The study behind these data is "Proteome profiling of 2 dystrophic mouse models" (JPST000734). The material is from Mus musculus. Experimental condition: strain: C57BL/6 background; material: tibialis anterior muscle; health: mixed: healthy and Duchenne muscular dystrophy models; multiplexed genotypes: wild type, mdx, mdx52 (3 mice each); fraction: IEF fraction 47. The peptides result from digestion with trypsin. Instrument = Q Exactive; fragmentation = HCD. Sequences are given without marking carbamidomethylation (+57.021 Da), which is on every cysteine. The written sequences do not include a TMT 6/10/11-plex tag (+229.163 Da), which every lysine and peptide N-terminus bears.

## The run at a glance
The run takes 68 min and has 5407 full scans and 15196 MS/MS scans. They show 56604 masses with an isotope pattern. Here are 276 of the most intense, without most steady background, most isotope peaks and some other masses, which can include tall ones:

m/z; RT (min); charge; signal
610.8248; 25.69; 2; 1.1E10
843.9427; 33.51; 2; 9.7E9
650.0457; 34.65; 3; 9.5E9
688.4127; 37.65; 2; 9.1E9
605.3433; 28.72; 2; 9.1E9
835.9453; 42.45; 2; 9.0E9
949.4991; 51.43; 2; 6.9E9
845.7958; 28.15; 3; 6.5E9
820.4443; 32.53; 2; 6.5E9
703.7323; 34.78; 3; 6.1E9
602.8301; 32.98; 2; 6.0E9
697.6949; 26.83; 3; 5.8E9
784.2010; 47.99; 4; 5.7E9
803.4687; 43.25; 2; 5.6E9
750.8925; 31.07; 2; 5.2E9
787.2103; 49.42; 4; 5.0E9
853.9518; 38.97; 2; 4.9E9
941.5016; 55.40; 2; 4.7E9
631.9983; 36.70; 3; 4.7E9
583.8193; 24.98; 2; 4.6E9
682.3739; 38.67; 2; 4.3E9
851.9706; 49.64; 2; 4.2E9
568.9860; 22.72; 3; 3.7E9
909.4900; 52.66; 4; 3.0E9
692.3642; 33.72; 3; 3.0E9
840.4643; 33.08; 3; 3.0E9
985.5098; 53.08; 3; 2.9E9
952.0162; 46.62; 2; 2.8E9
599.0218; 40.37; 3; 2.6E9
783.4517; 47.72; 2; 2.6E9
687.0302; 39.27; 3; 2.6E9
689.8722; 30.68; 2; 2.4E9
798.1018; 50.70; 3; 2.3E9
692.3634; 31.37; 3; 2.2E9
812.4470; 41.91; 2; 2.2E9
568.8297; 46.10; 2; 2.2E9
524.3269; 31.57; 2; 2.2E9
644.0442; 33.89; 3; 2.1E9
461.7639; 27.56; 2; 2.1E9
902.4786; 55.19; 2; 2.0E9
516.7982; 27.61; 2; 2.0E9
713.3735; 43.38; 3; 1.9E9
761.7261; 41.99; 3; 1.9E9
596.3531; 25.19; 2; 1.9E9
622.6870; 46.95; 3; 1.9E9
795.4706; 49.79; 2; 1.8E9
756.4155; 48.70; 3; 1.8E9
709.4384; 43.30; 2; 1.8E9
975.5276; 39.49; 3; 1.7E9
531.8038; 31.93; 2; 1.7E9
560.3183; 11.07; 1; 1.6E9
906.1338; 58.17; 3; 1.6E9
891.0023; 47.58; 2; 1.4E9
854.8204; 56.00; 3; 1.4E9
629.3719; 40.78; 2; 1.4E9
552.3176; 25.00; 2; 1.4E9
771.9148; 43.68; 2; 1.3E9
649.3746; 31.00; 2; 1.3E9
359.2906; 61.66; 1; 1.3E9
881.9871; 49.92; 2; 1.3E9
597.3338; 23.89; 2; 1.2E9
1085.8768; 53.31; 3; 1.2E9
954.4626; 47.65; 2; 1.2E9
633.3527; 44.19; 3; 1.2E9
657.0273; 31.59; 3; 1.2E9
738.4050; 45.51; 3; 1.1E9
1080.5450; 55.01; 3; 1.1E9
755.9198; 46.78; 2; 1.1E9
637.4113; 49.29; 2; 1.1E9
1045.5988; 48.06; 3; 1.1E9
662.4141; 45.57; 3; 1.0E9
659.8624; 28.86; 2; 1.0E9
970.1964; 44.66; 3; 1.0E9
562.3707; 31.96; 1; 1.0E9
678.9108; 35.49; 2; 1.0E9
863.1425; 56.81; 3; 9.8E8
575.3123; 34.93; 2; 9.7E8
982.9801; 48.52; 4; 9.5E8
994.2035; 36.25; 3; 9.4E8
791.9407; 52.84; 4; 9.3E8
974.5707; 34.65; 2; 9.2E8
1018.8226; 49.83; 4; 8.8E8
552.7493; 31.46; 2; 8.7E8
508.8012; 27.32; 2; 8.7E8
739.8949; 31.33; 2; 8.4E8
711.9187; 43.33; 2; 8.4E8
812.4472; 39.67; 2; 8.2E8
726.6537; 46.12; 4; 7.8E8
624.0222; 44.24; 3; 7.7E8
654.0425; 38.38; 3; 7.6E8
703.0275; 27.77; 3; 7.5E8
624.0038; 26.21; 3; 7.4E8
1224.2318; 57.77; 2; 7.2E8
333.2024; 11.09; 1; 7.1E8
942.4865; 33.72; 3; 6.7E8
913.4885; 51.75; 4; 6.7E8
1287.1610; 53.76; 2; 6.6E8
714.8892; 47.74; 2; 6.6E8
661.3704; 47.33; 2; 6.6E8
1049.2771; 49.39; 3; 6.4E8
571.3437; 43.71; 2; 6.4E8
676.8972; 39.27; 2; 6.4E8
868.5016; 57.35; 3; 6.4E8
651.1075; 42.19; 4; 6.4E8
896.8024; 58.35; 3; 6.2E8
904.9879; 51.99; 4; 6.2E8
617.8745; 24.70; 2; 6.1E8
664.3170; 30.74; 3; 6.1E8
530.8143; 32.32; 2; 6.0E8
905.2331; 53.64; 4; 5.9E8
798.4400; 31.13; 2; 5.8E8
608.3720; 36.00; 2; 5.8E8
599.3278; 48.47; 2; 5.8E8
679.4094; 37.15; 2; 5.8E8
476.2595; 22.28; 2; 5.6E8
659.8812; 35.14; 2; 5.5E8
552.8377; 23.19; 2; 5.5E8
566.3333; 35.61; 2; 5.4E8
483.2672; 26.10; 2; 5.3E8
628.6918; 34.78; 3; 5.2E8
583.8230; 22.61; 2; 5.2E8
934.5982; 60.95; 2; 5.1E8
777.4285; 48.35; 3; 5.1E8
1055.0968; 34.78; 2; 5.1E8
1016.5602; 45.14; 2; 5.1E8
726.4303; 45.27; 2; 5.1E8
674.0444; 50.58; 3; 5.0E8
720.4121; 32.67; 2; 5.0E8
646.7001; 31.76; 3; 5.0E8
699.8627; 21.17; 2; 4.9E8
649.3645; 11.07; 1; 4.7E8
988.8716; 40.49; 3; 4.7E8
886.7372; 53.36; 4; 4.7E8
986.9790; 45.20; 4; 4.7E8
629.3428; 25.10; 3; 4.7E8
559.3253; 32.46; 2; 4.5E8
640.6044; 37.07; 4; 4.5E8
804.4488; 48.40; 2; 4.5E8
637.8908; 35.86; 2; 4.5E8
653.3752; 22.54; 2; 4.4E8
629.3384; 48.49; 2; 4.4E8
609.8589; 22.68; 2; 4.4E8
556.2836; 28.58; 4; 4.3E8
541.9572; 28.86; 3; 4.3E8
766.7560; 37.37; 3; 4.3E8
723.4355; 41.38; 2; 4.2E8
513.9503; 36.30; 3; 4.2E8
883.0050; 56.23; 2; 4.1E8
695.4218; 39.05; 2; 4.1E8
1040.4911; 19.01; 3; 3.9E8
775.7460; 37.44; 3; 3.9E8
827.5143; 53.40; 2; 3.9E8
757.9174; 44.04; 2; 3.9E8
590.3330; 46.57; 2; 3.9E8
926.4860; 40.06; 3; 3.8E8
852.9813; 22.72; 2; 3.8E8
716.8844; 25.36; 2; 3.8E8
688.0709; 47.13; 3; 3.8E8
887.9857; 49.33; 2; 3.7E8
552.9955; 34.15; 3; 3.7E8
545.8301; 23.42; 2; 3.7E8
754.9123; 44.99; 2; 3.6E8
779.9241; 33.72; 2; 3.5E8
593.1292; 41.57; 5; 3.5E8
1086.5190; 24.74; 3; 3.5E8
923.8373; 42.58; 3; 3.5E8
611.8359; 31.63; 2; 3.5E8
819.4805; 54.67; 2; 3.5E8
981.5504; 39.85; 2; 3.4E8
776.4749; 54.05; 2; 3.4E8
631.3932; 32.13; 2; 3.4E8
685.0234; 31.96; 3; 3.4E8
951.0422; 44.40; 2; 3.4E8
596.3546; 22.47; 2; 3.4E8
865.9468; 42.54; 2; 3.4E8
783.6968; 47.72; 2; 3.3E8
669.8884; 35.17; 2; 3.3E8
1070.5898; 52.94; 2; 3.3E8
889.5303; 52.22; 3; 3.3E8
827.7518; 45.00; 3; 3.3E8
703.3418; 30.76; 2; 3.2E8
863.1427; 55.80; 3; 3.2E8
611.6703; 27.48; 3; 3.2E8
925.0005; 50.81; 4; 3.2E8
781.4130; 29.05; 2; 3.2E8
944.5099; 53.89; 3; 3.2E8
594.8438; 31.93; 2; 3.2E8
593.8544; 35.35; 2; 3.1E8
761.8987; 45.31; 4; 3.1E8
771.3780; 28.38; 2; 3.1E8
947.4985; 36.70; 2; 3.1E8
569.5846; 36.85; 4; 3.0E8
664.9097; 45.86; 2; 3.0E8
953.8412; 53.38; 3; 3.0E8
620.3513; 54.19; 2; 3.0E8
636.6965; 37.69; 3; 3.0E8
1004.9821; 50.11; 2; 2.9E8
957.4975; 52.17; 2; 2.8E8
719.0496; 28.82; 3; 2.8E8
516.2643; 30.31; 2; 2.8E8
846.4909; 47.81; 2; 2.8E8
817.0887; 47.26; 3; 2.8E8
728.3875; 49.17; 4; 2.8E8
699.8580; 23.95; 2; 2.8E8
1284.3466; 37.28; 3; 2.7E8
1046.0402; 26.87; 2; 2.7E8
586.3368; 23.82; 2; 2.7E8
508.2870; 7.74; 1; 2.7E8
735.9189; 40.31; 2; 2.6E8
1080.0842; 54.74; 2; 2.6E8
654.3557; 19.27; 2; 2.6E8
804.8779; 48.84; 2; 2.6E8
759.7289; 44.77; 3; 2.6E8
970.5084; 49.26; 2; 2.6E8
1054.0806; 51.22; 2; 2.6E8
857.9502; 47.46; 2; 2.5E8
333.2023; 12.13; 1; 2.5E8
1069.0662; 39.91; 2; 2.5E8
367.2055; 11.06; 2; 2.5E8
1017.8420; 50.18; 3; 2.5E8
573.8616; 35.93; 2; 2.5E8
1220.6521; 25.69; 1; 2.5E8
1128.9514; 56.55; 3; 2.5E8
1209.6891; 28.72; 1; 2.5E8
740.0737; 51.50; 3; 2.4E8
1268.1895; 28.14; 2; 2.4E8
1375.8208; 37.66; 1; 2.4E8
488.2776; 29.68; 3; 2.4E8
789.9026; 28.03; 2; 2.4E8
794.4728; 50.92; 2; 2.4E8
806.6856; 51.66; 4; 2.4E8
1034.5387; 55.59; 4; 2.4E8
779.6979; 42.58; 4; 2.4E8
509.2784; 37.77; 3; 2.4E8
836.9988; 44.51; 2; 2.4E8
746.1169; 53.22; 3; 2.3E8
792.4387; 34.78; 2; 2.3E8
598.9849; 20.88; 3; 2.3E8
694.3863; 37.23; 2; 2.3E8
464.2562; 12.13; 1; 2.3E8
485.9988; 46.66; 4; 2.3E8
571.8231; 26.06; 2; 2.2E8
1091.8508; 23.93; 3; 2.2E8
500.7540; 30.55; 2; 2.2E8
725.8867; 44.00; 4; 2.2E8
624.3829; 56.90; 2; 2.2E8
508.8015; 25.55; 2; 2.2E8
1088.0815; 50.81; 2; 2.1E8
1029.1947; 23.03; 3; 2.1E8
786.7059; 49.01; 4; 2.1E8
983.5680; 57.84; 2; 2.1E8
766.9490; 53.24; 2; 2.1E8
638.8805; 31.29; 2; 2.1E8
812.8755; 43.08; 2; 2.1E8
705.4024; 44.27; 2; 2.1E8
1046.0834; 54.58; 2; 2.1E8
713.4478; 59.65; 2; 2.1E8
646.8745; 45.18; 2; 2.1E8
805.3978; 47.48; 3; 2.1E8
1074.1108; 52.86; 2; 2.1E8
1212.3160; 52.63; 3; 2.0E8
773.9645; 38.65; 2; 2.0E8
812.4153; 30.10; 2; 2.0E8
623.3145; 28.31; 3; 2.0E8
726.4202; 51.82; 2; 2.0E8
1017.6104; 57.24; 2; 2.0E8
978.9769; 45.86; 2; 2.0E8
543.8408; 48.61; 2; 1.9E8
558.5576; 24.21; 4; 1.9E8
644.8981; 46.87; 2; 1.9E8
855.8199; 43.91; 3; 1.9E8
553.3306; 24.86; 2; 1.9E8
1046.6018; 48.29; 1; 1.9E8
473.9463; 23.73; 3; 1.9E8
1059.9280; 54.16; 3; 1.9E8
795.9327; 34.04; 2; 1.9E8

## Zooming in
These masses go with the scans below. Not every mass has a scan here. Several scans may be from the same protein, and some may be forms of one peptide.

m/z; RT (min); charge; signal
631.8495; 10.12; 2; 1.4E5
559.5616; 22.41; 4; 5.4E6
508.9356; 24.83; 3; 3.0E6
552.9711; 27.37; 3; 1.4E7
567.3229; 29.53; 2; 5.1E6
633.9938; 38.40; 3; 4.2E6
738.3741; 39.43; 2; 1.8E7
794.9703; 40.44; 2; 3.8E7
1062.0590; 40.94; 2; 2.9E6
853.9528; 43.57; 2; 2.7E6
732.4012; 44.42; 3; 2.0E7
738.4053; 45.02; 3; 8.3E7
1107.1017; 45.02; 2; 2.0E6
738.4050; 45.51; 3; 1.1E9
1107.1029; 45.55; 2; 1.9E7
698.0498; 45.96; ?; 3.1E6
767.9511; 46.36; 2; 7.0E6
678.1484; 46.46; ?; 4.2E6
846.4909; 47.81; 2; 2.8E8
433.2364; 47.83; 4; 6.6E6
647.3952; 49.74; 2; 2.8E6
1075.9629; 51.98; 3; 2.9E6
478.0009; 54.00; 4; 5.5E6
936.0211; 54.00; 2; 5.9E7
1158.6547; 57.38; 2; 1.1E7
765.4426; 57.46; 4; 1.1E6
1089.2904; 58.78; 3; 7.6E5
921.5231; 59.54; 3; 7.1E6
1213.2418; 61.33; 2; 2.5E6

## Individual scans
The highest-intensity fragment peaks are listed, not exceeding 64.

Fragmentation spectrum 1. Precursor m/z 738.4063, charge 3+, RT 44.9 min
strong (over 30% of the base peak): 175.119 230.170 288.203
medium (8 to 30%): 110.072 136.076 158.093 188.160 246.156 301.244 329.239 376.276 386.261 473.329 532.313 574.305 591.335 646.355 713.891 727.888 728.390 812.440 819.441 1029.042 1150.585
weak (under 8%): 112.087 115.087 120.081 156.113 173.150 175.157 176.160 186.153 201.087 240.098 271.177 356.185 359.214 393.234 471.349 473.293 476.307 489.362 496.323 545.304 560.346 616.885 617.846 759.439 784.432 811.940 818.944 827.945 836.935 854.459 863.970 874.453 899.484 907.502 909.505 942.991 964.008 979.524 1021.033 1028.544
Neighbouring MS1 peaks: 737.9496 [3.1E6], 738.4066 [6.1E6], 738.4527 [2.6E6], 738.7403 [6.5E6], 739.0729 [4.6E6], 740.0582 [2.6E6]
Ions assigned:
| m/z | ion |
|---|---|
| 175.119 | y1 |
| 288.203 | y2 |
| 646.355 | y6 |
| 759.439 | y7 |
| 979.524 | y9 |
| 1150.585 | y11 |
| 811.940 | y13^2 |
| 942.991 | y15^2 |
| 329.239 | b1 |
| 476.307 | b2 |
| 591.335 | b3 |
| 532.313 | b5^2 |
| 617.846 | b7^2 |
| 727.888 | b9^2 |
| 784.432 | b10^2 |
| 827.945 | b11^2 |
| 158.093 | y1-NH3 |
| 271.177 | y2-NH3 |
| 818.944 | b11-H2O^2 |
| 819.441 | b11-NH3^2 |
| 854.459 | b12-H2O^2 |
| 301.244 | a1 |
| 201.087 | internal-AE |
| 473.293 | internal-DK |
| 112.087 | immonium R-NH3 |
| 120.081 | immonium F |
| 136.076 | immonium Y |
| 230.170 | whole tag |
| 728.390 | b9^2 13C |
| 812.440 | y13^2 13C |
Assignment: VFDKDGNGYISAAELR, probability 99%

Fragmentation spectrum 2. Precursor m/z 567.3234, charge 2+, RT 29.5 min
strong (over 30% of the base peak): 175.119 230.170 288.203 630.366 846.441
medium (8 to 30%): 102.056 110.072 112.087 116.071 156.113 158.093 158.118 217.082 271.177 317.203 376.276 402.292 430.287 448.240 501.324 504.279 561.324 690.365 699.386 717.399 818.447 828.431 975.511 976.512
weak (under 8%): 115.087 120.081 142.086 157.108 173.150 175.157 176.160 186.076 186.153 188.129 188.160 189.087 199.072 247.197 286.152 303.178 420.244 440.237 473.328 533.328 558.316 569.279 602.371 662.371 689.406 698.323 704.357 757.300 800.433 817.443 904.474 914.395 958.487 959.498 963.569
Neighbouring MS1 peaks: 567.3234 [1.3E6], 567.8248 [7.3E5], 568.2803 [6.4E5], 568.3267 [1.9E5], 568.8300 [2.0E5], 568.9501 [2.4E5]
Ions assigned:
| m/z | ion |
|---|---|
| 175.119 | y1 |
| 288.203 | y2 |
| 504.279 | y4 |
| 704.357 | y6 |
| 817.443 | y7 |
| 317.203 | b1 |
| 430.287 | b2 |
| 501.324 | b3 |
| 630.366 | b4 |
| 717.399 | b5 |
| 846.441 | b6 |
| 157.108 | y1-H2O |
| 158.093 | y1-NH3 |
| 271.177 | y2-NH3 |
| 699.386 | b5-H2O |
| 828.431 | b6-H2O |
| 402.292 | a2 |
| 473.328 | a3 |
| 602.371 | a4 |
| 689.406 | a5 |
| 818.447 | a6 |
| 558.316 | prec-H2O^2 |
| 189.087 | internal-ES-CO |
| 199.072 | internal-ES-H2O |
| 217.082 | internal-ES |
| 102.056 | immonium E |
| 112.087 | immonium R-NH3 |
| 230.170 | whole tag |
Assignment: SLAESELR, probability 99%

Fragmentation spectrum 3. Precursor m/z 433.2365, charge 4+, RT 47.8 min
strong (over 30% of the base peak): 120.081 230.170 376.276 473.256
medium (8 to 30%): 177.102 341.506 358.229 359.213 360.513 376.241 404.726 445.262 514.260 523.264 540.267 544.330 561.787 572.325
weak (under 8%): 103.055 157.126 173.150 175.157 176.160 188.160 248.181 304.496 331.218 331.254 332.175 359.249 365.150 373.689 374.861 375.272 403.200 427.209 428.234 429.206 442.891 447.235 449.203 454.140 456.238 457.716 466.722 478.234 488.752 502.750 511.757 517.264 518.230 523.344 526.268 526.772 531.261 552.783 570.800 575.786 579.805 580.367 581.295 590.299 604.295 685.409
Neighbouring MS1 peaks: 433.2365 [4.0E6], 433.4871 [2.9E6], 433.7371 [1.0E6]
Ions assigned:
| m/z | ion |
|---|---|
| 376.276 | y1 |
| 523.344 | y2 |
| 580.367 | y3 |
| 466.722 | y7^2 |
| 523.264 | y8^2 |
| 579.805 | y9^2 |
| 359.213 | b1 |
| 473.256 | b2 |
| 572.325 | b3 |
| 685.409 | b4 |
| 359.249 | y1-NH3 |
| 429.206 | y6-H2O^2 |
| 457.716 | y7-H2O^2 |
| 514.260 | y8-H2O^2 |
| 570.800 | y9-H2O^2 |
| 331.218 | a1 |
| 445.262 | a2 |
| 544.330 | a3 |
| 120.081 | immonium F |
| 230.170 | whole tag |
Assignment: ENVLIGEGAGFK plus a calcium ion in place of two protons (+37.947 Da), site not determined, probability 90%

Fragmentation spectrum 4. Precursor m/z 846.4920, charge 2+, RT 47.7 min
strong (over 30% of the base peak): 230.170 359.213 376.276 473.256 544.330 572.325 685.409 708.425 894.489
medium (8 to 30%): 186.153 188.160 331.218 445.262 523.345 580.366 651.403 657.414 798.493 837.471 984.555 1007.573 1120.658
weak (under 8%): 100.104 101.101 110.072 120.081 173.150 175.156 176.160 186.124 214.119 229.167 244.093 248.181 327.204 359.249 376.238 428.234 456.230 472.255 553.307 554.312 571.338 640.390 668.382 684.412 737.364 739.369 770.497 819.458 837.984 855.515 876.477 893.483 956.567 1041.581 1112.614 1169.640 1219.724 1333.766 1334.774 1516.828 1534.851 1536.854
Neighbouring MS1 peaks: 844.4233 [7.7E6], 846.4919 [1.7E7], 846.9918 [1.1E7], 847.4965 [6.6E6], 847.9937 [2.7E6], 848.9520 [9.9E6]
Compared with scan 3, the neutral mass is about 37.95 Da lighter. Shared peaks include scan 3's b1, b2, b3, b4, y1, y2 and y3.
Ions assigned:
| m/z | ion |
|---|---|
| 376.276 | y1 |
| 523.345 | y2 |
| 580.366 | y3 |
| 651.403 | y4 |
| 708.425 | y5 |
| 837.471 | y6 |
| 894.489 | y7 |
| 1007.573 | y8 |
| 1120.658 | y9 |
| 1219.724 | y10 |
| 1333.766 | y11 |
| 359.213 | b1 |
| 473.256 | b2 |
| 572.325 | b3 |
| 685.409 | b4 |
| 798.493 | b5 |
| 855.515 | b6 |
| 984.555 | b7 |
| 1041.581 | b8 |
| 1112.614 | b9 |
| 1169.640 | b10 |
| 359.249 | y1-NH3 |
| 819.458 | y6-H2O |
| 876.477 | y7-H2O |
| 456.230 | b2-NH3 |
| 554.312 | b3-H2O |
| 668.382 | b4-NH3 |
| 331.218 | a1 |
| 445.262 | a2 |
| 544.330 | a3 |
| 657.414 | a4 |
| 770.497 | a5 |
| 956.567 | a7 |
| 837.984 | prec-NH3^2 |
| 186.124 | internal-NV-CO |
| 214.119 | internal-NV |
| 244.093 | internal-GEG |
| 327.204 | internal-NVL |
| 120.081 | immonium F |
| 230.170 | whole tag |
| 1334.774 | y11 13C |
Assignment: ENVLIGEGAGFK, probability 99%

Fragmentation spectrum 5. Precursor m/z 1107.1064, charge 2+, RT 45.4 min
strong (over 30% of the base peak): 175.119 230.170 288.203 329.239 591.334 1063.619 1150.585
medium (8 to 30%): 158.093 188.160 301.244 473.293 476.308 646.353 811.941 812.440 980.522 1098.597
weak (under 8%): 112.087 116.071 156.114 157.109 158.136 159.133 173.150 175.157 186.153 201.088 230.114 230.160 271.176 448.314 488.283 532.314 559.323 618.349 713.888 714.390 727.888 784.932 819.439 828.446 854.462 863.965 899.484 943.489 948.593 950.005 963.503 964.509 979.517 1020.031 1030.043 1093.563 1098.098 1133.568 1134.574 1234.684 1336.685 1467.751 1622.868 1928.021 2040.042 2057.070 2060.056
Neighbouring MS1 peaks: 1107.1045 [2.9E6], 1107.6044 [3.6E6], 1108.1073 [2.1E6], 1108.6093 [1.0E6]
Same neutral mass as scan 1, in a different charge state. Shared peaks include that scan's b3, b9^2, y1, y2, y6, y9, y11 and y13^2.
Ions assigned:
| m/z | ion |
|---|---|
| 175.119 | y1 |
| 288.203 | y2 |
| 488.283 | y4 |
| 559.323 | y5 |
| 646.353 | y6 |
| 979.517 | y9 |
| 1093.563 | y10 |
| 1150.585 | y11 |
| 1622.868 | y13 |
| 811.941 | y13^2 |
| 329.239 | b1 |
| 476.308 | b2 |
| 591.334 | b3 |
| 948.593 | b4 |
| 1063.619 | b5 |
| 1234.684 | b7 |
| 727.888 | b9^2 |
| 963.503 | b14^2 |
| 157.109 | y1-H2O |
| 158.093 | y1-NH3 |
| 271.176 | y2-NH3 |
| 1133.568 | y11-NH3 |
| 819.439 | b11-NH3^2 |
| 854.462 | b12-H2O^2 |
| 301.244 | a1 |
| 448.314 | a2 |
| 1098.098 | prec-H2O^2 |
| 1098.597 | prec-NH3^2 |
| 201.088 | internal-AE |
| 230.114 | internal-SAA |
| 473.293 | internal-DK |
| 112.087 | immonium R-NH3 |
| 230.170 | whole tag |
| 812.440 | y13^2 13C |
| 1134.574 | y11-NH3 13C |
Assignment: VFDKDGNGYISAAELR, probability 99%

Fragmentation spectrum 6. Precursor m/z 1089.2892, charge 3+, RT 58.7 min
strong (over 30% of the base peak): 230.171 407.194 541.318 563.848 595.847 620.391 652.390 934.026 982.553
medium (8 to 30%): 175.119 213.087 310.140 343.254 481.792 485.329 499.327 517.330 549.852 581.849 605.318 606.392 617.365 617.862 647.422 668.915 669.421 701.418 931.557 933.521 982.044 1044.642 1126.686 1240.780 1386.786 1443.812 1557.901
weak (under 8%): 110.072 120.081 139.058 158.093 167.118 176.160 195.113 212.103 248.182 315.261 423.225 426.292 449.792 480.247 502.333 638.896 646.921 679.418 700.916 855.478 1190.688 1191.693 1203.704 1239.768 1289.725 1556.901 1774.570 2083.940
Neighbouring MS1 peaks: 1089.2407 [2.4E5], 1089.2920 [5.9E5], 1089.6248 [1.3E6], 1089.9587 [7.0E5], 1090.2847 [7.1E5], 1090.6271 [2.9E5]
Ions assigned:
| m/z | ion |
|---|---|
| 175.119 | y1 |
| 502.333 | y4 |
| 931.557 | y8 |
| 1044.642 | y9 |
| 1289.725 | y12 |
| 1386.786 | y13 |
| 1443.812 | y14 |
| 1556.901 | y15 |
| 933.521 | y18^2 |
| 982.044 | y19^2 |
| 343.254 | b1 |
| 605.318 | b3 |
| 481.792 | b4^2 |
| 1190.688 | b6 |
| 595.847 | b6^2 |
| 652.390 | b7^2 |
| 700.916 | b8^2 |
| 855.478 | b11^2 |
| 158.093 | y1-NH3 |
| 426.292 | b2-CH4SO |
| 541.318 | b3-CH4SO |
| 1126.686 | b6-CH4SO |
| 1239.768 | b7-CH4SO |
| 315.261 | a1 |
| 310.140 | internal-PPD |
| 407.194 | internal-PPPD |
| 423.225 | internal-PPDL |
| 480.247 | internal-PPDLG |
| 230.171 | whole tag |
| 934.026 | y18^2 13C |
| 1191.693 | b6 13C |
| 1240.780 | b7-CH4SO 13C |
| 1557.901 | y15 13C |
Assignment: LM[Oxidation]DKVELPPPDLGPSSALSQTLTLLR, probability 99%

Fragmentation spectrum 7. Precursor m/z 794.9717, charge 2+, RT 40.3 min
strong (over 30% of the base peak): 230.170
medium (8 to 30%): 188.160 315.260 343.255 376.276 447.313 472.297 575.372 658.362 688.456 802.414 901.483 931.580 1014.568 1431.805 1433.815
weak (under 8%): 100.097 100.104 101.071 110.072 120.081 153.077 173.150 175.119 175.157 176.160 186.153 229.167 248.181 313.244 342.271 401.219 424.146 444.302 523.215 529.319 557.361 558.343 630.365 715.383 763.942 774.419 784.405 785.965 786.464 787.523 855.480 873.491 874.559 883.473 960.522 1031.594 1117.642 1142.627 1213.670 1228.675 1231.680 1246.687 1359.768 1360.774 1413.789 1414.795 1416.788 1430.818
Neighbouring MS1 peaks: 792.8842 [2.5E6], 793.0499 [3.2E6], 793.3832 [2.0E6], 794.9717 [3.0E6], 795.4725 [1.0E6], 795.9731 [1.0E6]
Ions assigned:
| m/z | ion |
|---|---|
| 376.276 | y1 |
| 447.313 | y2 |
| 575.372 | y3 |
| 688.456 | y4 |
| 787.523 | y5 |
| 874.559 | y6 |
| 931.580 | y7 |
| 1117.642 | y9 |
| 1246.687 | y10 |
| 343.255 | b1 |
| 472.297 | b2 |
| 529.319 | b3 |
| 658.362 | b4 |
| 715.383 | b5 |
| 802.414 | b6 |
| 901.483 | b7 |
| 1014.568 | b8 |
| 1142.627 | b9 |
| 1213.670 | b10 |
| 557.361 | y3-H2O |
| 558.343 | y3-NH3 |
| 1228.675 | y10-H2O |
| 784.405 | b6-H2O |
| 883.473 | b7-H2O |
| 315.260 | a1 |
| 444.302 | a2 |
| 630.365 | a4 |
| 774.419 | a6 |
| 873.491 | a7 |
| 785.965 | prec-H2O^2 |
| 786.464 | prec-NH3^2 |
| 101.071 | immonium Q |
| 230.170 | whole tag |
Assignment: IEGEGSVLQAK, probability 99%

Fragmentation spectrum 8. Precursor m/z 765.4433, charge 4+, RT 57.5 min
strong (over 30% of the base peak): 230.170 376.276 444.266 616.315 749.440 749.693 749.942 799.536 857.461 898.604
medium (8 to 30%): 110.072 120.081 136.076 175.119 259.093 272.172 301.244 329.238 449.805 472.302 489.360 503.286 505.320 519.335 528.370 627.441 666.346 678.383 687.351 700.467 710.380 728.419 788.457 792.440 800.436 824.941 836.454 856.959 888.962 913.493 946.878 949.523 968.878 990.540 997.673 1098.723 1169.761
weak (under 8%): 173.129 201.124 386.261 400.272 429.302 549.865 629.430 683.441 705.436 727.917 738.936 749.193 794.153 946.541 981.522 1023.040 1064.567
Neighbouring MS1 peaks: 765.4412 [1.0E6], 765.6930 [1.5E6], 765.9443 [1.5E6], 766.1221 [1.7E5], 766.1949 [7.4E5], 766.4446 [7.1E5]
Ions assigned:
| m/z | ion |
|---|---|
| 175.119 | y1 |
| 272.172 | y2 |
| 629.430 | y3 |
| 700.467 | y4 |
| 799.536 | y5 |
| 400.272 | y5^2 |
| 898.604 | y6 |
| 449.805 | y6^2 |
| 997.673 | y7 |
| 1098.723 | y8 |
| 549.865 | y8^2 |
| 1169.761 | y9 |
| 329.238 | b1 |
| 444.266 | b2 |
| 616.315 | b4 |
| 687.351 | b5 |
| 800.436 | b6 |
| 710.380 | b9^2 |
| 888.962 | b12^2 |
| 683.441 | y4-NH3 |
| 1023.040 | b15-NH3^2 |
| 301.244 | a1 |
| 749.440 | prec-CH4SO^4 |
| 528.370 | internal-VAK |
| 627.441 | internal-VVAK |
| 230.170 | whole tag |
| 749.693 | prec-CH4SO^4 13C |
| 749.942 | prec-CH4SO^4 13C2 |
Assignment: VDGDALM[Oxidation]KDVEEIATVVVAKPR, probability 99%

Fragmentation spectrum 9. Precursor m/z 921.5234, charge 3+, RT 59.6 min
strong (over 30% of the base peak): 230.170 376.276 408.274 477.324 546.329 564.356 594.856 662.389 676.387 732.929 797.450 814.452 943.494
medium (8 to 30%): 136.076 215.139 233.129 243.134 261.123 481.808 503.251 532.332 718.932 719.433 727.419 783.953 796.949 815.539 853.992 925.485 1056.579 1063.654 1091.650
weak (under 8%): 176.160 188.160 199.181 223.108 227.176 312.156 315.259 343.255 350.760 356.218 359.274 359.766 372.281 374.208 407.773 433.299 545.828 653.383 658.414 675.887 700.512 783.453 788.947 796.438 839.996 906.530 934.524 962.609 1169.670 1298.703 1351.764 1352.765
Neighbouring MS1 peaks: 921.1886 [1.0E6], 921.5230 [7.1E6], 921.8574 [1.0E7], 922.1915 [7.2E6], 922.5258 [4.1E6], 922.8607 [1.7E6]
Ions assigned:
| m/z | ion |
|---|---|
| 376.276 | y1 |
| 477.324 | y2 |
| 564.356 | y3 |
| 727.419 | y4 |
| 814.452 | y5 |
| 943.494 | y6 |
| 1056.579 | y7 |
| 1169.670 | y8 |
| 1298.703 | y9 |
| 343.255 | b1 |
| 700.512 | b2 |
| 350.760 | b2^2 |
| 815.539 | b3 |
| 408.274 | b3^2 |
| 962.609 | b4 |
| 481.808 | b4^2 |
| 1091.650 | b5 |
| 546.329 | b5^2 |
| 594.856 | b6^2 |
| 1351.764 | b7 |
| 676.387 | b7^2 |
| 732.929 | b8^2 |
| 797.450 | b9^2 |
| 853.992 | b10^2 |
| 796.438 | y5-H2O |
| 925.485 | y6-H2O |
| 315.259 | a1 |
| 1063.654 | a5 |
| 199.181 | internal-IL-CO |
| 215.139 | internal-LE-CO |
| 227.176 | internal-IL |
| 233.129 | internal-PY-CO |
| 243.134 | internal-LE |
| 261.123 | internal-PY |
| 356.218 | internal-LEI |
| 374.208 | internal-PYL |
| 503.251 | internal-EPYL |
| 136.076 | immonium Y |
| 230.170 | whole tag |
| 1352.765 | b7 13C |
Assignment: LKDFEPYLEILESYSTK, probability 99%

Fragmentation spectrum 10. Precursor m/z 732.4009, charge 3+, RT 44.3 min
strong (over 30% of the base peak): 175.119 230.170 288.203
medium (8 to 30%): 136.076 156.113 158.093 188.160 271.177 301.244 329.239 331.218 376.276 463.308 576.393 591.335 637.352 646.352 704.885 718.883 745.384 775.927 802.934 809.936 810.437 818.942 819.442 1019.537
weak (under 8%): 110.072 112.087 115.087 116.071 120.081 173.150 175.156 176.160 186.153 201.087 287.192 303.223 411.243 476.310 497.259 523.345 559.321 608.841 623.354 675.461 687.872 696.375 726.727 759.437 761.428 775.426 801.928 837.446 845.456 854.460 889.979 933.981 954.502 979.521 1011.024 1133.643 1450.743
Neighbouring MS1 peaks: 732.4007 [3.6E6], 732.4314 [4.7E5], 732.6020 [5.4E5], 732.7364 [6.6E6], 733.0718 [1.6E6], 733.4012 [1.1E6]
Against scan 1, the neutral mass is about 18.02 Da lighter. The peaks in common include that scan's b1, b2, b3, y1, y2, y6, y7 and y9. Moved by the same mass, divided by the ion's charge: that scan's b7^2 to 608.841, b9^2 to 718.883, b10^2 to 775.426, b11^2 to 818.942, y13^2 to 802.934.
Ions assigned:
| m/z | ion |
|---|---|
| 175.119 | y1 |
| 288.203 | y2 |
| 559.321 | y5 |
| 646.352 | y6 |
| 759.437 | y7 |
| 979.521 | y9 |
| 802.934 | y13^2 |
| 933.981 | y15^2 |
| 329.239 | b1 |
| 476.310 | b2 |
| 591.335 | b3 |
| 608.841 | b7^2 |
| 637.352 | b8^2 |
| 718.883 | b9^2 |
| 775.426 | b10^2 |
| 818.942 | b11^2 |
| 854.460 | b12^2 |
| 889.979 | b13^2 |
| 954.502 | b14^2 |
| 158.093 | y1-NH3 |
| 271.177 | y2-NH3 |
| 809.936 | b11-H2O^2 |
| 845.456 | b12-H2O^2 |
| 301.244 | a1 |
| 726.727 | prec-NH3^3 |
| 201.087 | internal-AE |
| 112.087 | immonium R-NH3 |
| 120.081 | immonium F |
| 136.076 | immonium Y |
| 230.170 | whole tag |
| 775.927 | b10^2 13C |
| 810.437 | b11-H2O^2 13C |
| 819.442 | b11^2 13C |
Assignment: VFDKD[Dehydrated]GNGYISAAELR, probability 85%

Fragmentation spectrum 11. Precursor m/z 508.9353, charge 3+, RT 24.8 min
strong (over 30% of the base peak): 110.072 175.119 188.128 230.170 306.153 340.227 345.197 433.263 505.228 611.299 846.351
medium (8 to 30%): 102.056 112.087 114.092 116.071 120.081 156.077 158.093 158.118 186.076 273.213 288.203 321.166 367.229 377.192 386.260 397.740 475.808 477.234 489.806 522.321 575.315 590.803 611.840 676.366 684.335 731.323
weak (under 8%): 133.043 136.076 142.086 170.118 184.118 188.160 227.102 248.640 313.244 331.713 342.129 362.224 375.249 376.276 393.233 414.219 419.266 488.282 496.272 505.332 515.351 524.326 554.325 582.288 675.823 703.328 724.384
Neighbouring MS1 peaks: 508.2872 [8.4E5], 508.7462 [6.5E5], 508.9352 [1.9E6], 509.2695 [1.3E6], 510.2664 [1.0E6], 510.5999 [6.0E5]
Ions assigned:
| m/z | ion |
|---|---|
| 175.119 | y1 |
| 340.227 | y3^2 |
| 397.740 | y4^2 |
| 590.803 | y7^2 |
| 345.197 | b1 |
| 505.228 | b2 |
| 731.323 | b4 |
| 846.351 | b5 |
| 158.093 | y1-NH3 |
| 515.351 | y2-NH3 |
| 331.713 | y3-NH3^2 |
| 582.288 | y7-NH3^2 |
| 477.234 | a2 |
| 703.328 | a4 |
| 342.129 | internal-PED |
| 102.056 | immonium E |
| 112.087 | immonium R-NH3 |
| 120.081 | immonium F |
| 133.043 | immonium C(cam) |
| 230.170 | whole tag |
Assignment: DCPEDFKR, probability 98%

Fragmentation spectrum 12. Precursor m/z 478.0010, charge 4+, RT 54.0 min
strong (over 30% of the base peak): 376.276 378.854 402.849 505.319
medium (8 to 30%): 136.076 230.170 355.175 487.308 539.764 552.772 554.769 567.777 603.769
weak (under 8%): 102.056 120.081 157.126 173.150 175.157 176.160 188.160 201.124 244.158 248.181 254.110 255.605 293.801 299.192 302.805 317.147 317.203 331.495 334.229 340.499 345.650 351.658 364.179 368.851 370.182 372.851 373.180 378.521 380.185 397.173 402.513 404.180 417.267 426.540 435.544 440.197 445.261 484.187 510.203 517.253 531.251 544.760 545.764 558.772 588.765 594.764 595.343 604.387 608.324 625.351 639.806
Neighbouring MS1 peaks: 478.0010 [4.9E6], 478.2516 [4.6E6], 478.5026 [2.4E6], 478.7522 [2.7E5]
Ions assigned:
| m/z | ion |
|---|---|
| 376.276 | y1 |
| 505.319 | y2 |
| 604.387 | y3 |
| 317.203 | b1 |
| 445.261 | b2 |
| 608.324 | b3 |
| 487.308 | y2-H2O |
| 244.158 | y2-H2O^2 |
| 417.267 | a2 |
| 102.056 | immonium E |
| 120.081 | immonium F |
| 136.076 | immonium Y |
| 230.170 | whole tag |
Assignment: SQYNFIADVVEK + a calcium ion in place of two protons (+37.947 Da) (site open), probability 90%

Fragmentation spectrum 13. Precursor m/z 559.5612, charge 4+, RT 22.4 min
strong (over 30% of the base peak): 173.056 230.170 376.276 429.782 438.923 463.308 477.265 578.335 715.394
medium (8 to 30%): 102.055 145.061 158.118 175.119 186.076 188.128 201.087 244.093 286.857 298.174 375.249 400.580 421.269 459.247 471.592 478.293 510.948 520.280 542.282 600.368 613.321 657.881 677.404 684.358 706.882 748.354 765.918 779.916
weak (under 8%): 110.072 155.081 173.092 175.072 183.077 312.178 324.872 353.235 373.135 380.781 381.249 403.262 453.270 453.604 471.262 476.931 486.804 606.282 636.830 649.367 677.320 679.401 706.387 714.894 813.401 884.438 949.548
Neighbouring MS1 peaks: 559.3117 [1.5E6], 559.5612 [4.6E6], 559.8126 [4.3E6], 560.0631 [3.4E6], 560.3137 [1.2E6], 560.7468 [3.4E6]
Ions assigned:
| m/z | ion |
|---|---|
| 376.276 | y1 |
| 463.308 | y2 |
| 578.335 | y3 |
| 677.404 | y4 |
| 429.782 | b3^2 |
| 286.857 | b3^3 |
| 486.804 | b4^2 |
| 324.872 | b4^3 |
| 600.368 | b6^2 |
| 400.580 | b6^3 |
| 657.881 | b7^2 |
| 438.923 | b7^3 |
| 715.394 | b8^2 |
| 477.265 | b8^3 |
| 779.916 | b9^2 |
| 520.280 | b9^3 |
| 421.269 | b3-NH3^2 |
| 478.293 | b4-NH3^2 |
| 649.367 | b7-NH3^2 |
| 706.387 | b8-H2O^2 |
| 706.882 | b8-NH3^2 |
| 102.055 | immonium E |
| 230.170 | whole tag |
Assignment: RKDNLNDDEVDSK, probability 99%

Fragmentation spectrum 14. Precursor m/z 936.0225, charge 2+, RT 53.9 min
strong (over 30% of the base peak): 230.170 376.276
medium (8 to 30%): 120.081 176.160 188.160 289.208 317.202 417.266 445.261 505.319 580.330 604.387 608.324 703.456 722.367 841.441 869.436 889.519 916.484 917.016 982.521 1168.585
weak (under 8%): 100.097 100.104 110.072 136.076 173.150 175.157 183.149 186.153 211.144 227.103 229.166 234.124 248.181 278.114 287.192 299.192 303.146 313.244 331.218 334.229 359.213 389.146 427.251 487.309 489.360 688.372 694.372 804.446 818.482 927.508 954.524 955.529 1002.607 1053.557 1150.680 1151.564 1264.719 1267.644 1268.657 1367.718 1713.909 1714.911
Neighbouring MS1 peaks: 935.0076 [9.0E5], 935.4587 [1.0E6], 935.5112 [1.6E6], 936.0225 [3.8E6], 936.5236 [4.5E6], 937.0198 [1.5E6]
Against scan 12, the neutral mass is about 37.94 Da lighter. The peaks in common include that scan's b1, b2, b3, y1, y2 and y3.
Ions assigned:
| m/z | ion |
|---|---|
| 376.276 | y1 |
| 505.319 | y2 |
| 604.387 | y3 |
| 703.456 | y4 |
| 818.482 | y5 |
| 889.519 | y6 |
| 1002.607 | y7 |
| 317.202 | b1 |
| 445.261 | b2 |
| 608.324 | b3 |
| 722.367 | b4 |
| 869.436 | b5 |
| 982.521 | b6 |
| 1053.557 | b7 |
| 1168.585 | b8 |
| 1267.644 | b9 |
| 487.309 | y2-H2O |
| 427.251 | b2-H2O |
| 1151.564 | b8-NH3 |
| 289.208 | a1 |
| 417.266 | a2 |
| 580.330 | a3 |
| 694.372 | a4 |
| 841.441 | a5 |
| 954.524 | a6 |
| 927.508 | prec-NH3^2 |
| 278.114 | internal-YN |
| 120.081 | immonium F |
| 136.076 | immonium Y |
| 230.170 | whole tag |
| 1268.657 | b9 13C |
Assignment: SQYNFIADVVEK, probability 99%

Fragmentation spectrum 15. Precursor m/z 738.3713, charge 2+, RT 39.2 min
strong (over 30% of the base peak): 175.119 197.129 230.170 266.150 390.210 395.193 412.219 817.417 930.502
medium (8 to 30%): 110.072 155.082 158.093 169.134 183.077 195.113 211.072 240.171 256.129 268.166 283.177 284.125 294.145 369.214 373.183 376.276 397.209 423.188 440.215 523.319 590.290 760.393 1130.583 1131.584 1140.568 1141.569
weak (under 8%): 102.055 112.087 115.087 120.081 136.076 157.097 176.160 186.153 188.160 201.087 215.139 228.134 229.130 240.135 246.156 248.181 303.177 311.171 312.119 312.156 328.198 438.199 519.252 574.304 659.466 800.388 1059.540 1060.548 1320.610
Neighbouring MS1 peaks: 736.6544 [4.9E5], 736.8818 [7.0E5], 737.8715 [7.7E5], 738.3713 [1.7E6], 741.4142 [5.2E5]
Ions assigned: no assignments
Assignment: no reliable match

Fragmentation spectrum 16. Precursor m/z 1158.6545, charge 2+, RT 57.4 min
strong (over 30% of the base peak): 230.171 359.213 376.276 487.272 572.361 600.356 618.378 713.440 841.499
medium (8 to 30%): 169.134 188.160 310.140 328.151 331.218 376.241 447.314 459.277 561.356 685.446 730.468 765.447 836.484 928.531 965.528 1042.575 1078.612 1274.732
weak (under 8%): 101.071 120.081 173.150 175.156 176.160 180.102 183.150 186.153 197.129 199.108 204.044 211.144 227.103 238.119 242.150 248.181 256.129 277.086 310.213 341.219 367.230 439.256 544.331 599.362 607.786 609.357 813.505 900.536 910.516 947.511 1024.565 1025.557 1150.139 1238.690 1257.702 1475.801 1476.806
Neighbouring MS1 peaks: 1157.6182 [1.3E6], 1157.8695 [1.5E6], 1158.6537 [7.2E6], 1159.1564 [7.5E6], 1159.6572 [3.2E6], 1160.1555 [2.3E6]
Ions assigned:
| m/z | ion |
|---|---|
| 376.276 | y1 |
| 447.314 | y2 |
| 561.356 | y3 |
| 618.378 | y4 |
| 765.447 | y5 |
| 836.484 | y6 |
| 965.528 | y7 |
| 1078.612 | y8 |
| 1274.732 | y10 |
| 1475.801 | y12 |
| 359.213 | b1 |
| 487.272 | b2 |
| 600.356 | b3 |
| 713.440 | b4 |
| 841.499 | b5 |
| 928.531 | b6 |
| 1042.575 | b7 |
| 1238.690 | b9 |
| 544.331 | y3-NH3 |
| 947.511 | y7-H2O |
| 1257.702 | y10-NH3 |
| 910.516 | b6-H2O |
| 1024.565 | b7-H2O |
| 1025.557 | b7-NH3 |
| 331.218 | a1 |
| 459.277 | a2 |
| 572.361 | a3 |
| 685.446 | a4 |
| 813.505 | a5 |
| 900.536 | a6 |
| 1150.139 | prec-NH3^2 |
| 169.134 | internal-PV-CO |
| 197.129 | internal-PV |
| 242.150 | internal-QL |
| 310.213 | internal-PVL |
| 439.256 | internal-PVLE |
| 101.071 | immonium Q |
| 120.081 | immonium F |
| 230.171 | whole tag |
| 1476.806 | y12 13C |
Assignment: EQLLQSNPVLEAFGNAK, probability 99%

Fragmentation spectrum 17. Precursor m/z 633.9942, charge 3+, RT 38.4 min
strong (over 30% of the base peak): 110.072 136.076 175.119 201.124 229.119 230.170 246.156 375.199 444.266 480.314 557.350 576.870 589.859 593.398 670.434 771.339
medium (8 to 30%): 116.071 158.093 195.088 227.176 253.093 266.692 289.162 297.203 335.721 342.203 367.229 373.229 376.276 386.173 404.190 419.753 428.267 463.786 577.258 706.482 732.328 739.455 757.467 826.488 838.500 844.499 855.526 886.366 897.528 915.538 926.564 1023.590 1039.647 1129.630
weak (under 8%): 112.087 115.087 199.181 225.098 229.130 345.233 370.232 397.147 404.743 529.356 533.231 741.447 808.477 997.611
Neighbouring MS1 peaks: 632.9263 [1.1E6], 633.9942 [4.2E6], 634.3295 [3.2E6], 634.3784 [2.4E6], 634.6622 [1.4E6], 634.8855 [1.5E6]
Ions assigned:
| m/z | ion |
|---|---|
| 175.119 | y1 |
| 246.156 | y2 |
| 375.199 | y3 |
| 577.258 | y5 |
| 771.339 | y7 |
| 386.173 | y7^2 |
| 886.366 | y8 |
| 373.229 | b1 |
| 444.266 | b2 |
| 557.350 | b3 |
| 670.434 | b4 |
| 757.467 | b5 |
| 844.499 | b6 |
| 915.538 | b7 |
| 1129.630 | b9 |
| 158.093 | y1-NH3 |
| 229.130 | y2-NH3 |
| 739.455 | b5-H2O |
| 826.488 | b6-H2O |
| 897.528 | b7-H2O |
| 345.233 | a1 |
| 529.356 | a3 |
| 195.088 | internal-HG |
| 199.181 | internal-LL-CO |
| 201.124 | internal-LS |
| 225.098 | internal-DH-CO |
| 227.176 | internal-LL |
| 253.093 | internal-DH |
| 397.147 | internal-DHGS |
| 110.072 | immonium H |
| 112.087 | immonium R-NH3 |
| 230.170 | whole tag |
Assignment: E[Methyl]ALLSSAVDHGSDEAR, probability 90%

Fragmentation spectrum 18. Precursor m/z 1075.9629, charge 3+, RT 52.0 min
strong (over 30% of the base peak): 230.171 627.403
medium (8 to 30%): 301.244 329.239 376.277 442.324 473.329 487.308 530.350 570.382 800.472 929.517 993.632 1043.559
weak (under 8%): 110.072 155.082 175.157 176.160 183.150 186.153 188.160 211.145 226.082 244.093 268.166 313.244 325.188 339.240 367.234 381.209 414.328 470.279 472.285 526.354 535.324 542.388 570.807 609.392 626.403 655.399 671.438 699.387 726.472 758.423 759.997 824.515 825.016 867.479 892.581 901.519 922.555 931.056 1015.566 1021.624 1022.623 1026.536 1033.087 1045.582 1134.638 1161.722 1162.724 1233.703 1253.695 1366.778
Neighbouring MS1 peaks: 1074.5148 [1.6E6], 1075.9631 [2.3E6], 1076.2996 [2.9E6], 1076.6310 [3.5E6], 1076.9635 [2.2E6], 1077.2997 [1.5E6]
Ions assigned:
| m/z | ion |
|---|---|
| 376.277 | y1 |
| 473.329 | y2 |
| 530.350 | y3 |
| 627.403 | y4 |
| 726.472 | y5 |
| 993.632 | y8 |
| 1161.722 | y10 |
| 759.997 | y11^2 |
| 824.515 | y12^2 |
| 329.239 | b1 |
| 442.324 | b2 |
| 570.382 | b3 |
| 800.472 | b5 |
| 929.517 | b6 |
| 1043.559 | b7 |
| 1253.695 | b9 |
| 1366.778 | b10 |
| 1033.087 | b14^2 |
| 609.392 | y4-H2O |
| 1026.536 | b7-NH3 |
| 301.244 | a1 |
| 414.328 | a2 |
| 542.388 | a3 |
| 901.519 | a6 |
| 1015.566 | a7 |
| 155.082 | internal-PG |
| 183.150 | internal-PL-CO |
| 211.145 | internal-PL |
| 226.082 | internal-EN-H2O |
| 244.093 | internal-EN |
| 268.166 | internal-PGL |
| 325.188 | internal-NPL |
| 367.234 | internal-PGLV |
| 487.308 | internal-EK |
| 526.354 | internal-KPA |
| 535.324 | internal-PAPGLV |
| 655.399 | internal-EKPA |
| 699.387 | internal-PDEK |
| 867.479 | internal-PDEKPA |
| 230.171 | whole tag |
| 825.016 | y12^2 13C |
| 1162.724 | y10 13C |
Assignment: VLQTEENPLLPDEKPAPGLVPGPK, probability 99%

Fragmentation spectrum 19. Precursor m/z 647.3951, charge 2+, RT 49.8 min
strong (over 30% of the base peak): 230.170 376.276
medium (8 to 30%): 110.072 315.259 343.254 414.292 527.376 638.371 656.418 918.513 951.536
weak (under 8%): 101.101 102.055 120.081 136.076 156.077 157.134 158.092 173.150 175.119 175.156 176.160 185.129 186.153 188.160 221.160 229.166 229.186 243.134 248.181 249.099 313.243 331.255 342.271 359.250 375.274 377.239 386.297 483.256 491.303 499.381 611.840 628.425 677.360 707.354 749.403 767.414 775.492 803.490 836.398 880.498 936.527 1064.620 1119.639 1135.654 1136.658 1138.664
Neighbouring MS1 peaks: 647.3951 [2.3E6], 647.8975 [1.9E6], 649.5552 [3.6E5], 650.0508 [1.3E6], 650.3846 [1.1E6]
Ions assigned:
| m/z | ion |
|---|---|
| 376.276 | y1 |
| 491.303 | y2 |
| 638.371 | y3 |
| 767.414 | y4 |
| 880.498 | y5 |
| 951.536 | y6 |
| 343.254 | b1 |
| 414.292 | b2 |
| 527.376 | b3 |
| 656.418 | b4 |
| 803.490 | b5 |
| 918.513 | b6 |
| 359.250 | y1-NH3 |
| 749.403 | y4-H2O |
| 315.259 | a1 |
| 386.297 | a2 |
| 499.381 | a3 |
| 628.425 | a4 |
| 775.492 | a5 |
| 157.134 | internal-AL-CO |
| 185.129 | internal-AL |
| 243.134 | internal-LE |
| 102.055 | immonium E |
| 120.081 | immonium F |
| 230.170 | whole tag |
Assignment: IALEFDK, probability 99%

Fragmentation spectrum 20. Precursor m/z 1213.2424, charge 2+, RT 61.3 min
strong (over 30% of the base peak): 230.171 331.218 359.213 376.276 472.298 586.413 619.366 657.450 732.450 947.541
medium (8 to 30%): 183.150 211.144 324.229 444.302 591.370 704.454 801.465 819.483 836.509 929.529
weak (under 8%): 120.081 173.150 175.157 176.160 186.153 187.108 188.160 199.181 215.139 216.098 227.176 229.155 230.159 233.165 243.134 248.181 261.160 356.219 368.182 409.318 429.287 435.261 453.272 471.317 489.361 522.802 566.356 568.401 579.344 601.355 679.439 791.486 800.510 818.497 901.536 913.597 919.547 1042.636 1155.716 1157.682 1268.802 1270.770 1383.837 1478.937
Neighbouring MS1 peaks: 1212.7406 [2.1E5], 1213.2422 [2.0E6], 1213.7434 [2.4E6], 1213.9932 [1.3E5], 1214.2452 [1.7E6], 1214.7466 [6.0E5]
Ions assigned:
| m/z | ion |
|---|---|
| 376.276 | y1 |
| 489.361 | y2 |
| 586.413 | y3 |
| 657.450 | y4 |
| 800.510 | y5 |
| 913.597 | y6 |
| 1042.636 | y7 |
| 1155.716 | y8 |
| 1268.802 | y9 |
| 1478.937 | y11 |
| 359.213 | b1 |
| 472.298 | b2 |
| 619.366 | b3 |
| 732.450 | b4 |
| 819.483 | b5 |
| 947.541 | b6 |
| 1157.682 | b8 |
| 1270.770 | b9 |
| 1383.837 | b10 |
| 568.401 | y3-H2O |
| 601.355 | b3-H2O |
| 801.465 | b5-H2O |
| 929.529 | b6-H2O |
| 331.218 | a1 |
| 444.302 | a2 |
| 591.370 | a3 |
| 704.454 | a4 |
| 791.486 | a5 |
| 919.547 | a6 |
| 183.150 | internal-PI-CO |
| 199.181 | internal-IL-CO |
| 211.144 | internal-PI |
| 215.139 | internal-LE-CO |
| 216.098 | internal-SQ |
| 227.176 | internal-IL |
| 233.165 | internal-IF-CO |
| 243.134 | internal-LE |
| 261.160 | internal-IF |
| 324.229 | internal-PIL |
| 356.219 | internal-LLE |
| 566.356 | internal-PILLE |
| 679.439 | internal-PILLEL |
| 120.081 | immonium F |
| 230.171 | whole tag |
Assignment: EIFLSQPILLELE[Methyl]APLK, probability 90%

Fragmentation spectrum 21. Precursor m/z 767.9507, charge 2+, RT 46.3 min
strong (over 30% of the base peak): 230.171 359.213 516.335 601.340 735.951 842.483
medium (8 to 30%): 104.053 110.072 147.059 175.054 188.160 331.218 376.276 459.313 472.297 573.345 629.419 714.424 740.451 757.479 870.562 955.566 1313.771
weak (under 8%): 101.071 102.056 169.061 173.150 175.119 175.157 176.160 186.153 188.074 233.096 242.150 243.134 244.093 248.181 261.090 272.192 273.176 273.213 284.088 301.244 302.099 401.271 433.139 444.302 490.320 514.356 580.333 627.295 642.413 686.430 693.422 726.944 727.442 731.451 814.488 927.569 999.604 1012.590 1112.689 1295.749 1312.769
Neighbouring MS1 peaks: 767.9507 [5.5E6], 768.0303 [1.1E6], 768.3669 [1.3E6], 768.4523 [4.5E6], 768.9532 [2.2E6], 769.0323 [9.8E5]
Ions assigned:
| m/z | ion |
|---|---|
| 376.276 | y1 |
| 580.333 | y3 |
| 693.422 | y4 |
| 359.213 | b1 |
| 472.297 | b2 |
| 601.340 | b3 |
| 714.424 | b4 |
| 842.483 | b5 |
| 955.566 | b6 |
| 1012.590 | b7 |
| 459.313 | y2-CH4SO |
| 516.335 | y3-CH4SO |
| 629.419 | y4-CH4SO |
| 757.479 | y5-CH4SO |
| 870.562 | y6-CH4SO |
| 999.604 | y7-CH4SO |
| 1112.689 | y8-CH4SO |
| 331.218 | a1 |
| 444.302 | a2 |
| 573.345 | a3 |
| 686.430 | a4 |
| 814.488 | a5 |
| 927.569 | a6 |
| 735.951 | prec-CH4SO^2 |
| 101.071 | immonium Q |
| 102.056 | immonium E |
| 104.053 | immonium M |
| 230.171 | whole tag |
Assignment: ELELQIGM[Oxidation]K, probability 99%

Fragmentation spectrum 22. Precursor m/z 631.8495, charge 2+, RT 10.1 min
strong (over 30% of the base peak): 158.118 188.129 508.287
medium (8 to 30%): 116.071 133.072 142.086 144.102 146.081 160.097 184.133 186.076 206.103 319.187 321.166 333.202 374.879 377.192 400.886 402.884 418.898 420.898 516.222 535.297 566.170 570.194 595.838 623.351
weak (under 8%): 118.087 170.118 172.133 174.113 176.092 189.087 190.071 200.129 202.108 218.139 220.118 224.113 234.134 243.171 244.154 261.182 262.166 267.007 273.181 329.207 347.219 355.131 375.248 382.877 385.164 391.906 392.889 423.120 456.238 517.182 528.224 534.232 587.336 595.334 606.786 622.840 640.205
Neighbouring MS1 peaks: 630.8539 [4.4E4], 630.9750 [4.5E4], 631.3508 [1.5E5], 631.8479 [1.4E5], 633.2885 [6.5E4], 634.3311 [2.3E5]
Ions assigned: no assignments
Assignment: unassigned

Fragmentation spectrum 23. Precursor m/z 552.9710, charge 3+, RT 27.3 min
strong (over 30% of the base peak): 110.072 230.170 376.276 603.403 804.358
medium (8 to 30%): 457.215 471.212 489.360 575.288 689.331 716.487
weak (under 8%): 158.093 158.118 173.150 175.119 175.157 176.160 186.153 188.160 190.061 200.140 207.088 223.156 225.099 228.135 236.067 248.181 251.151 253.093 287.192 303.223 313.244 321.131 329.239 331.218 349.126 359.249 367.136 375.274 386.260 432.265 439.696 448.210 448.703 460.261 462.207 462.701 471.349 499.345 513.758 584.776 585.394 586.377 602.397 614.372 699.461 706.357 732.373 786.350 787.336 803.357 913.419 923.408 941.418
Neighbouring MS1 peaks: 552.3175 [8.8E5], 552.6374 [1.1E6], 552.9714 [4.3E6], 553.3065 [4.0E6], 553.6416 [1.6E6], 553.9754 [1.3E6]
Ions assigned:
| m/z | ion |
|---|---|
| 376.276 | y1 |
| 489.360 | y2 |
| 603.403 | y3 |
| 716.487 | y4 |
| 331.218 | b1 |
| 460.261 | b2 |
| 575.288 | b3 |
| 689.331 | b4 |
| 804.358 | b5 |
| 941.418 | b6 |
| 471.212 | b6^2 |
| 584.776 | b8^2 |
| 359.249 | y1-NH3 |
| 471.349 | y2-H2O |
| 585.394 | y3-H2O |
| 586.377 | y3-NH3 |
| 699.461 | y4-NH3 |
| 786.350 | b5-H2O |
| 787.336 | b5-NH3 |
| 923.408 | b6-H2O |
| 462.207 | b6-H2O^2 |
| 462.701 | b6-NH3^2 |
| 303.223 | a1 |
| 432.265 | a2 |
| 913.419 | a6 |
| 200.140 | internal-IN-CO |
| 223.156 | internal-HI-CO |
| 225.099 | internal-DH-CO |
| 228.135 | internal-IN |
| 251.151 | internal-HI |
| 253.093 | internal-DH |
| 367.136 | internal-NDH |
| 110.072 | immonium H |
| 230.170 | whole tag |
Assignment: TEN[Deamidated]NDHINLK, probability 98%

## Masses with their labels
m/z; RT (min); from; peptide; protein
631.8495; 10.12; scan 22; no label; -
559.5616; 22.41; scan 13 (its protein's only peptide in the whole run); RKDNLNDDEVDSK; Lyn (rests on one peptide)
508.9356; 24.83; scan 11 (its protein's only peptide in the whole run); DCPEDFKR; Tut7 (rests on one peptide)
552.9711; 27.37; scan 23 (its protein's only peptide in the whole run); TEN[Deamidated]NDHINLK; Sumo2 (rests on one peptide)
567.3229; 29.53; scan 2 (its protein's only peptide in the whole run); SLAESELR; Ampd2 (rests on one peptide)
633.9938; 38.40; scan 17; E[Methyl]ALLSSAVDHGSDEAR; Cct2
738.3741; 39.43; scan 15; no label; -
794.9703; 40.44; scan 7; IEGEGSVLQAK; Mvp
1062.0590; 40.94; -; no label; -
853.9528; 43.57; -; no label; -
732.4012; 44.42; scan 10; VFDKD[Dehydrated]GNGYISAAELR; Calm1
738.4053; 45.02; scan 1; VFDKDGNGYISAAELR; Calm1
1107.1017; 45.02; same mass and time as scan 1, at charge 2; VFDKDGNGYISAAELR; Calm1
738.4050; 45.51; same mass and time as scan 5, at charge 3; VFDKDGNGYISAAELR; Calm1
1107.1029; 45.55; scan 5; VFDKDGNGYISAAELR; Calm1
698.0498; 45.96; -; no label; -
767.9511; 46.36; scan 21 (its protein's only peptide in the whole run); ELELQIGM[Oxidation]K; Rufy1 (rests on one peptide)
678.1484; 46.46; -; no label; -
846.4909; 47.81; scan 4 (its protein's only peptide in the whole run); ENVLIGEGAGFK; Acadm (rests on one peptide)
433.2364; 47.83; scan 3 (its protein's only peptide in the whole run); ENVLIGEGAGFK plus a calcium ion in place of two protons (+37.947 Da), site not determined; Acadm (rests on one peptide)
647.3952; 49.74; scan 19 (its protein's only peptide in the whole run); IALEFDK; Lactb (rests on one peptide)
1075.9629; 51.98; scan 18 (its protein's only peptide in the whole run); VLQTEENPLLPDEKPAPGLVPGPK; a variant or close relative of Art3 (rests on one peptide)
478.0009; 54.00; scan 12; SQYNFIADVVEK, carrying a calcium ion in place of two protons (+37.947 Da) at an undetermined site; Htra2
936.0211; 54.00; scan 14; SQYNFIADVVEK; Htra2
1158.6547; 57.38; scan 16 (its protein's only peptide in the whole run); EQLLQSNPVLEAFGNAK; Myo1a (or a close relative) (rests on one peptide)
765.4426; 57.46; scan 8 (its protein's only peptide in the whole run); VDGDALM[Oxidation]KDVEEIATVVVAKPR; Llph (rests on one peptide)
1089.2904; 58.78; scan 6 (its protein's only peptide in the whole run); LM[Oxidation]DKVELPPPDLGPSSALSQTLTLLR; Cog6 (rests on one peptide)
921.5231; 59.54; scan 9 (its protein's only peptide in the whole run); LKDFEPYLEILESYSTK; Sgpl1 (rests on one peptide)
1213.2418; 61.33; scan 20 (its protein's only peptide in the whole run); EIFLSQPILLELE[Methyl]APLK; Ppp1ca (or a close relative) (rests on one peptide)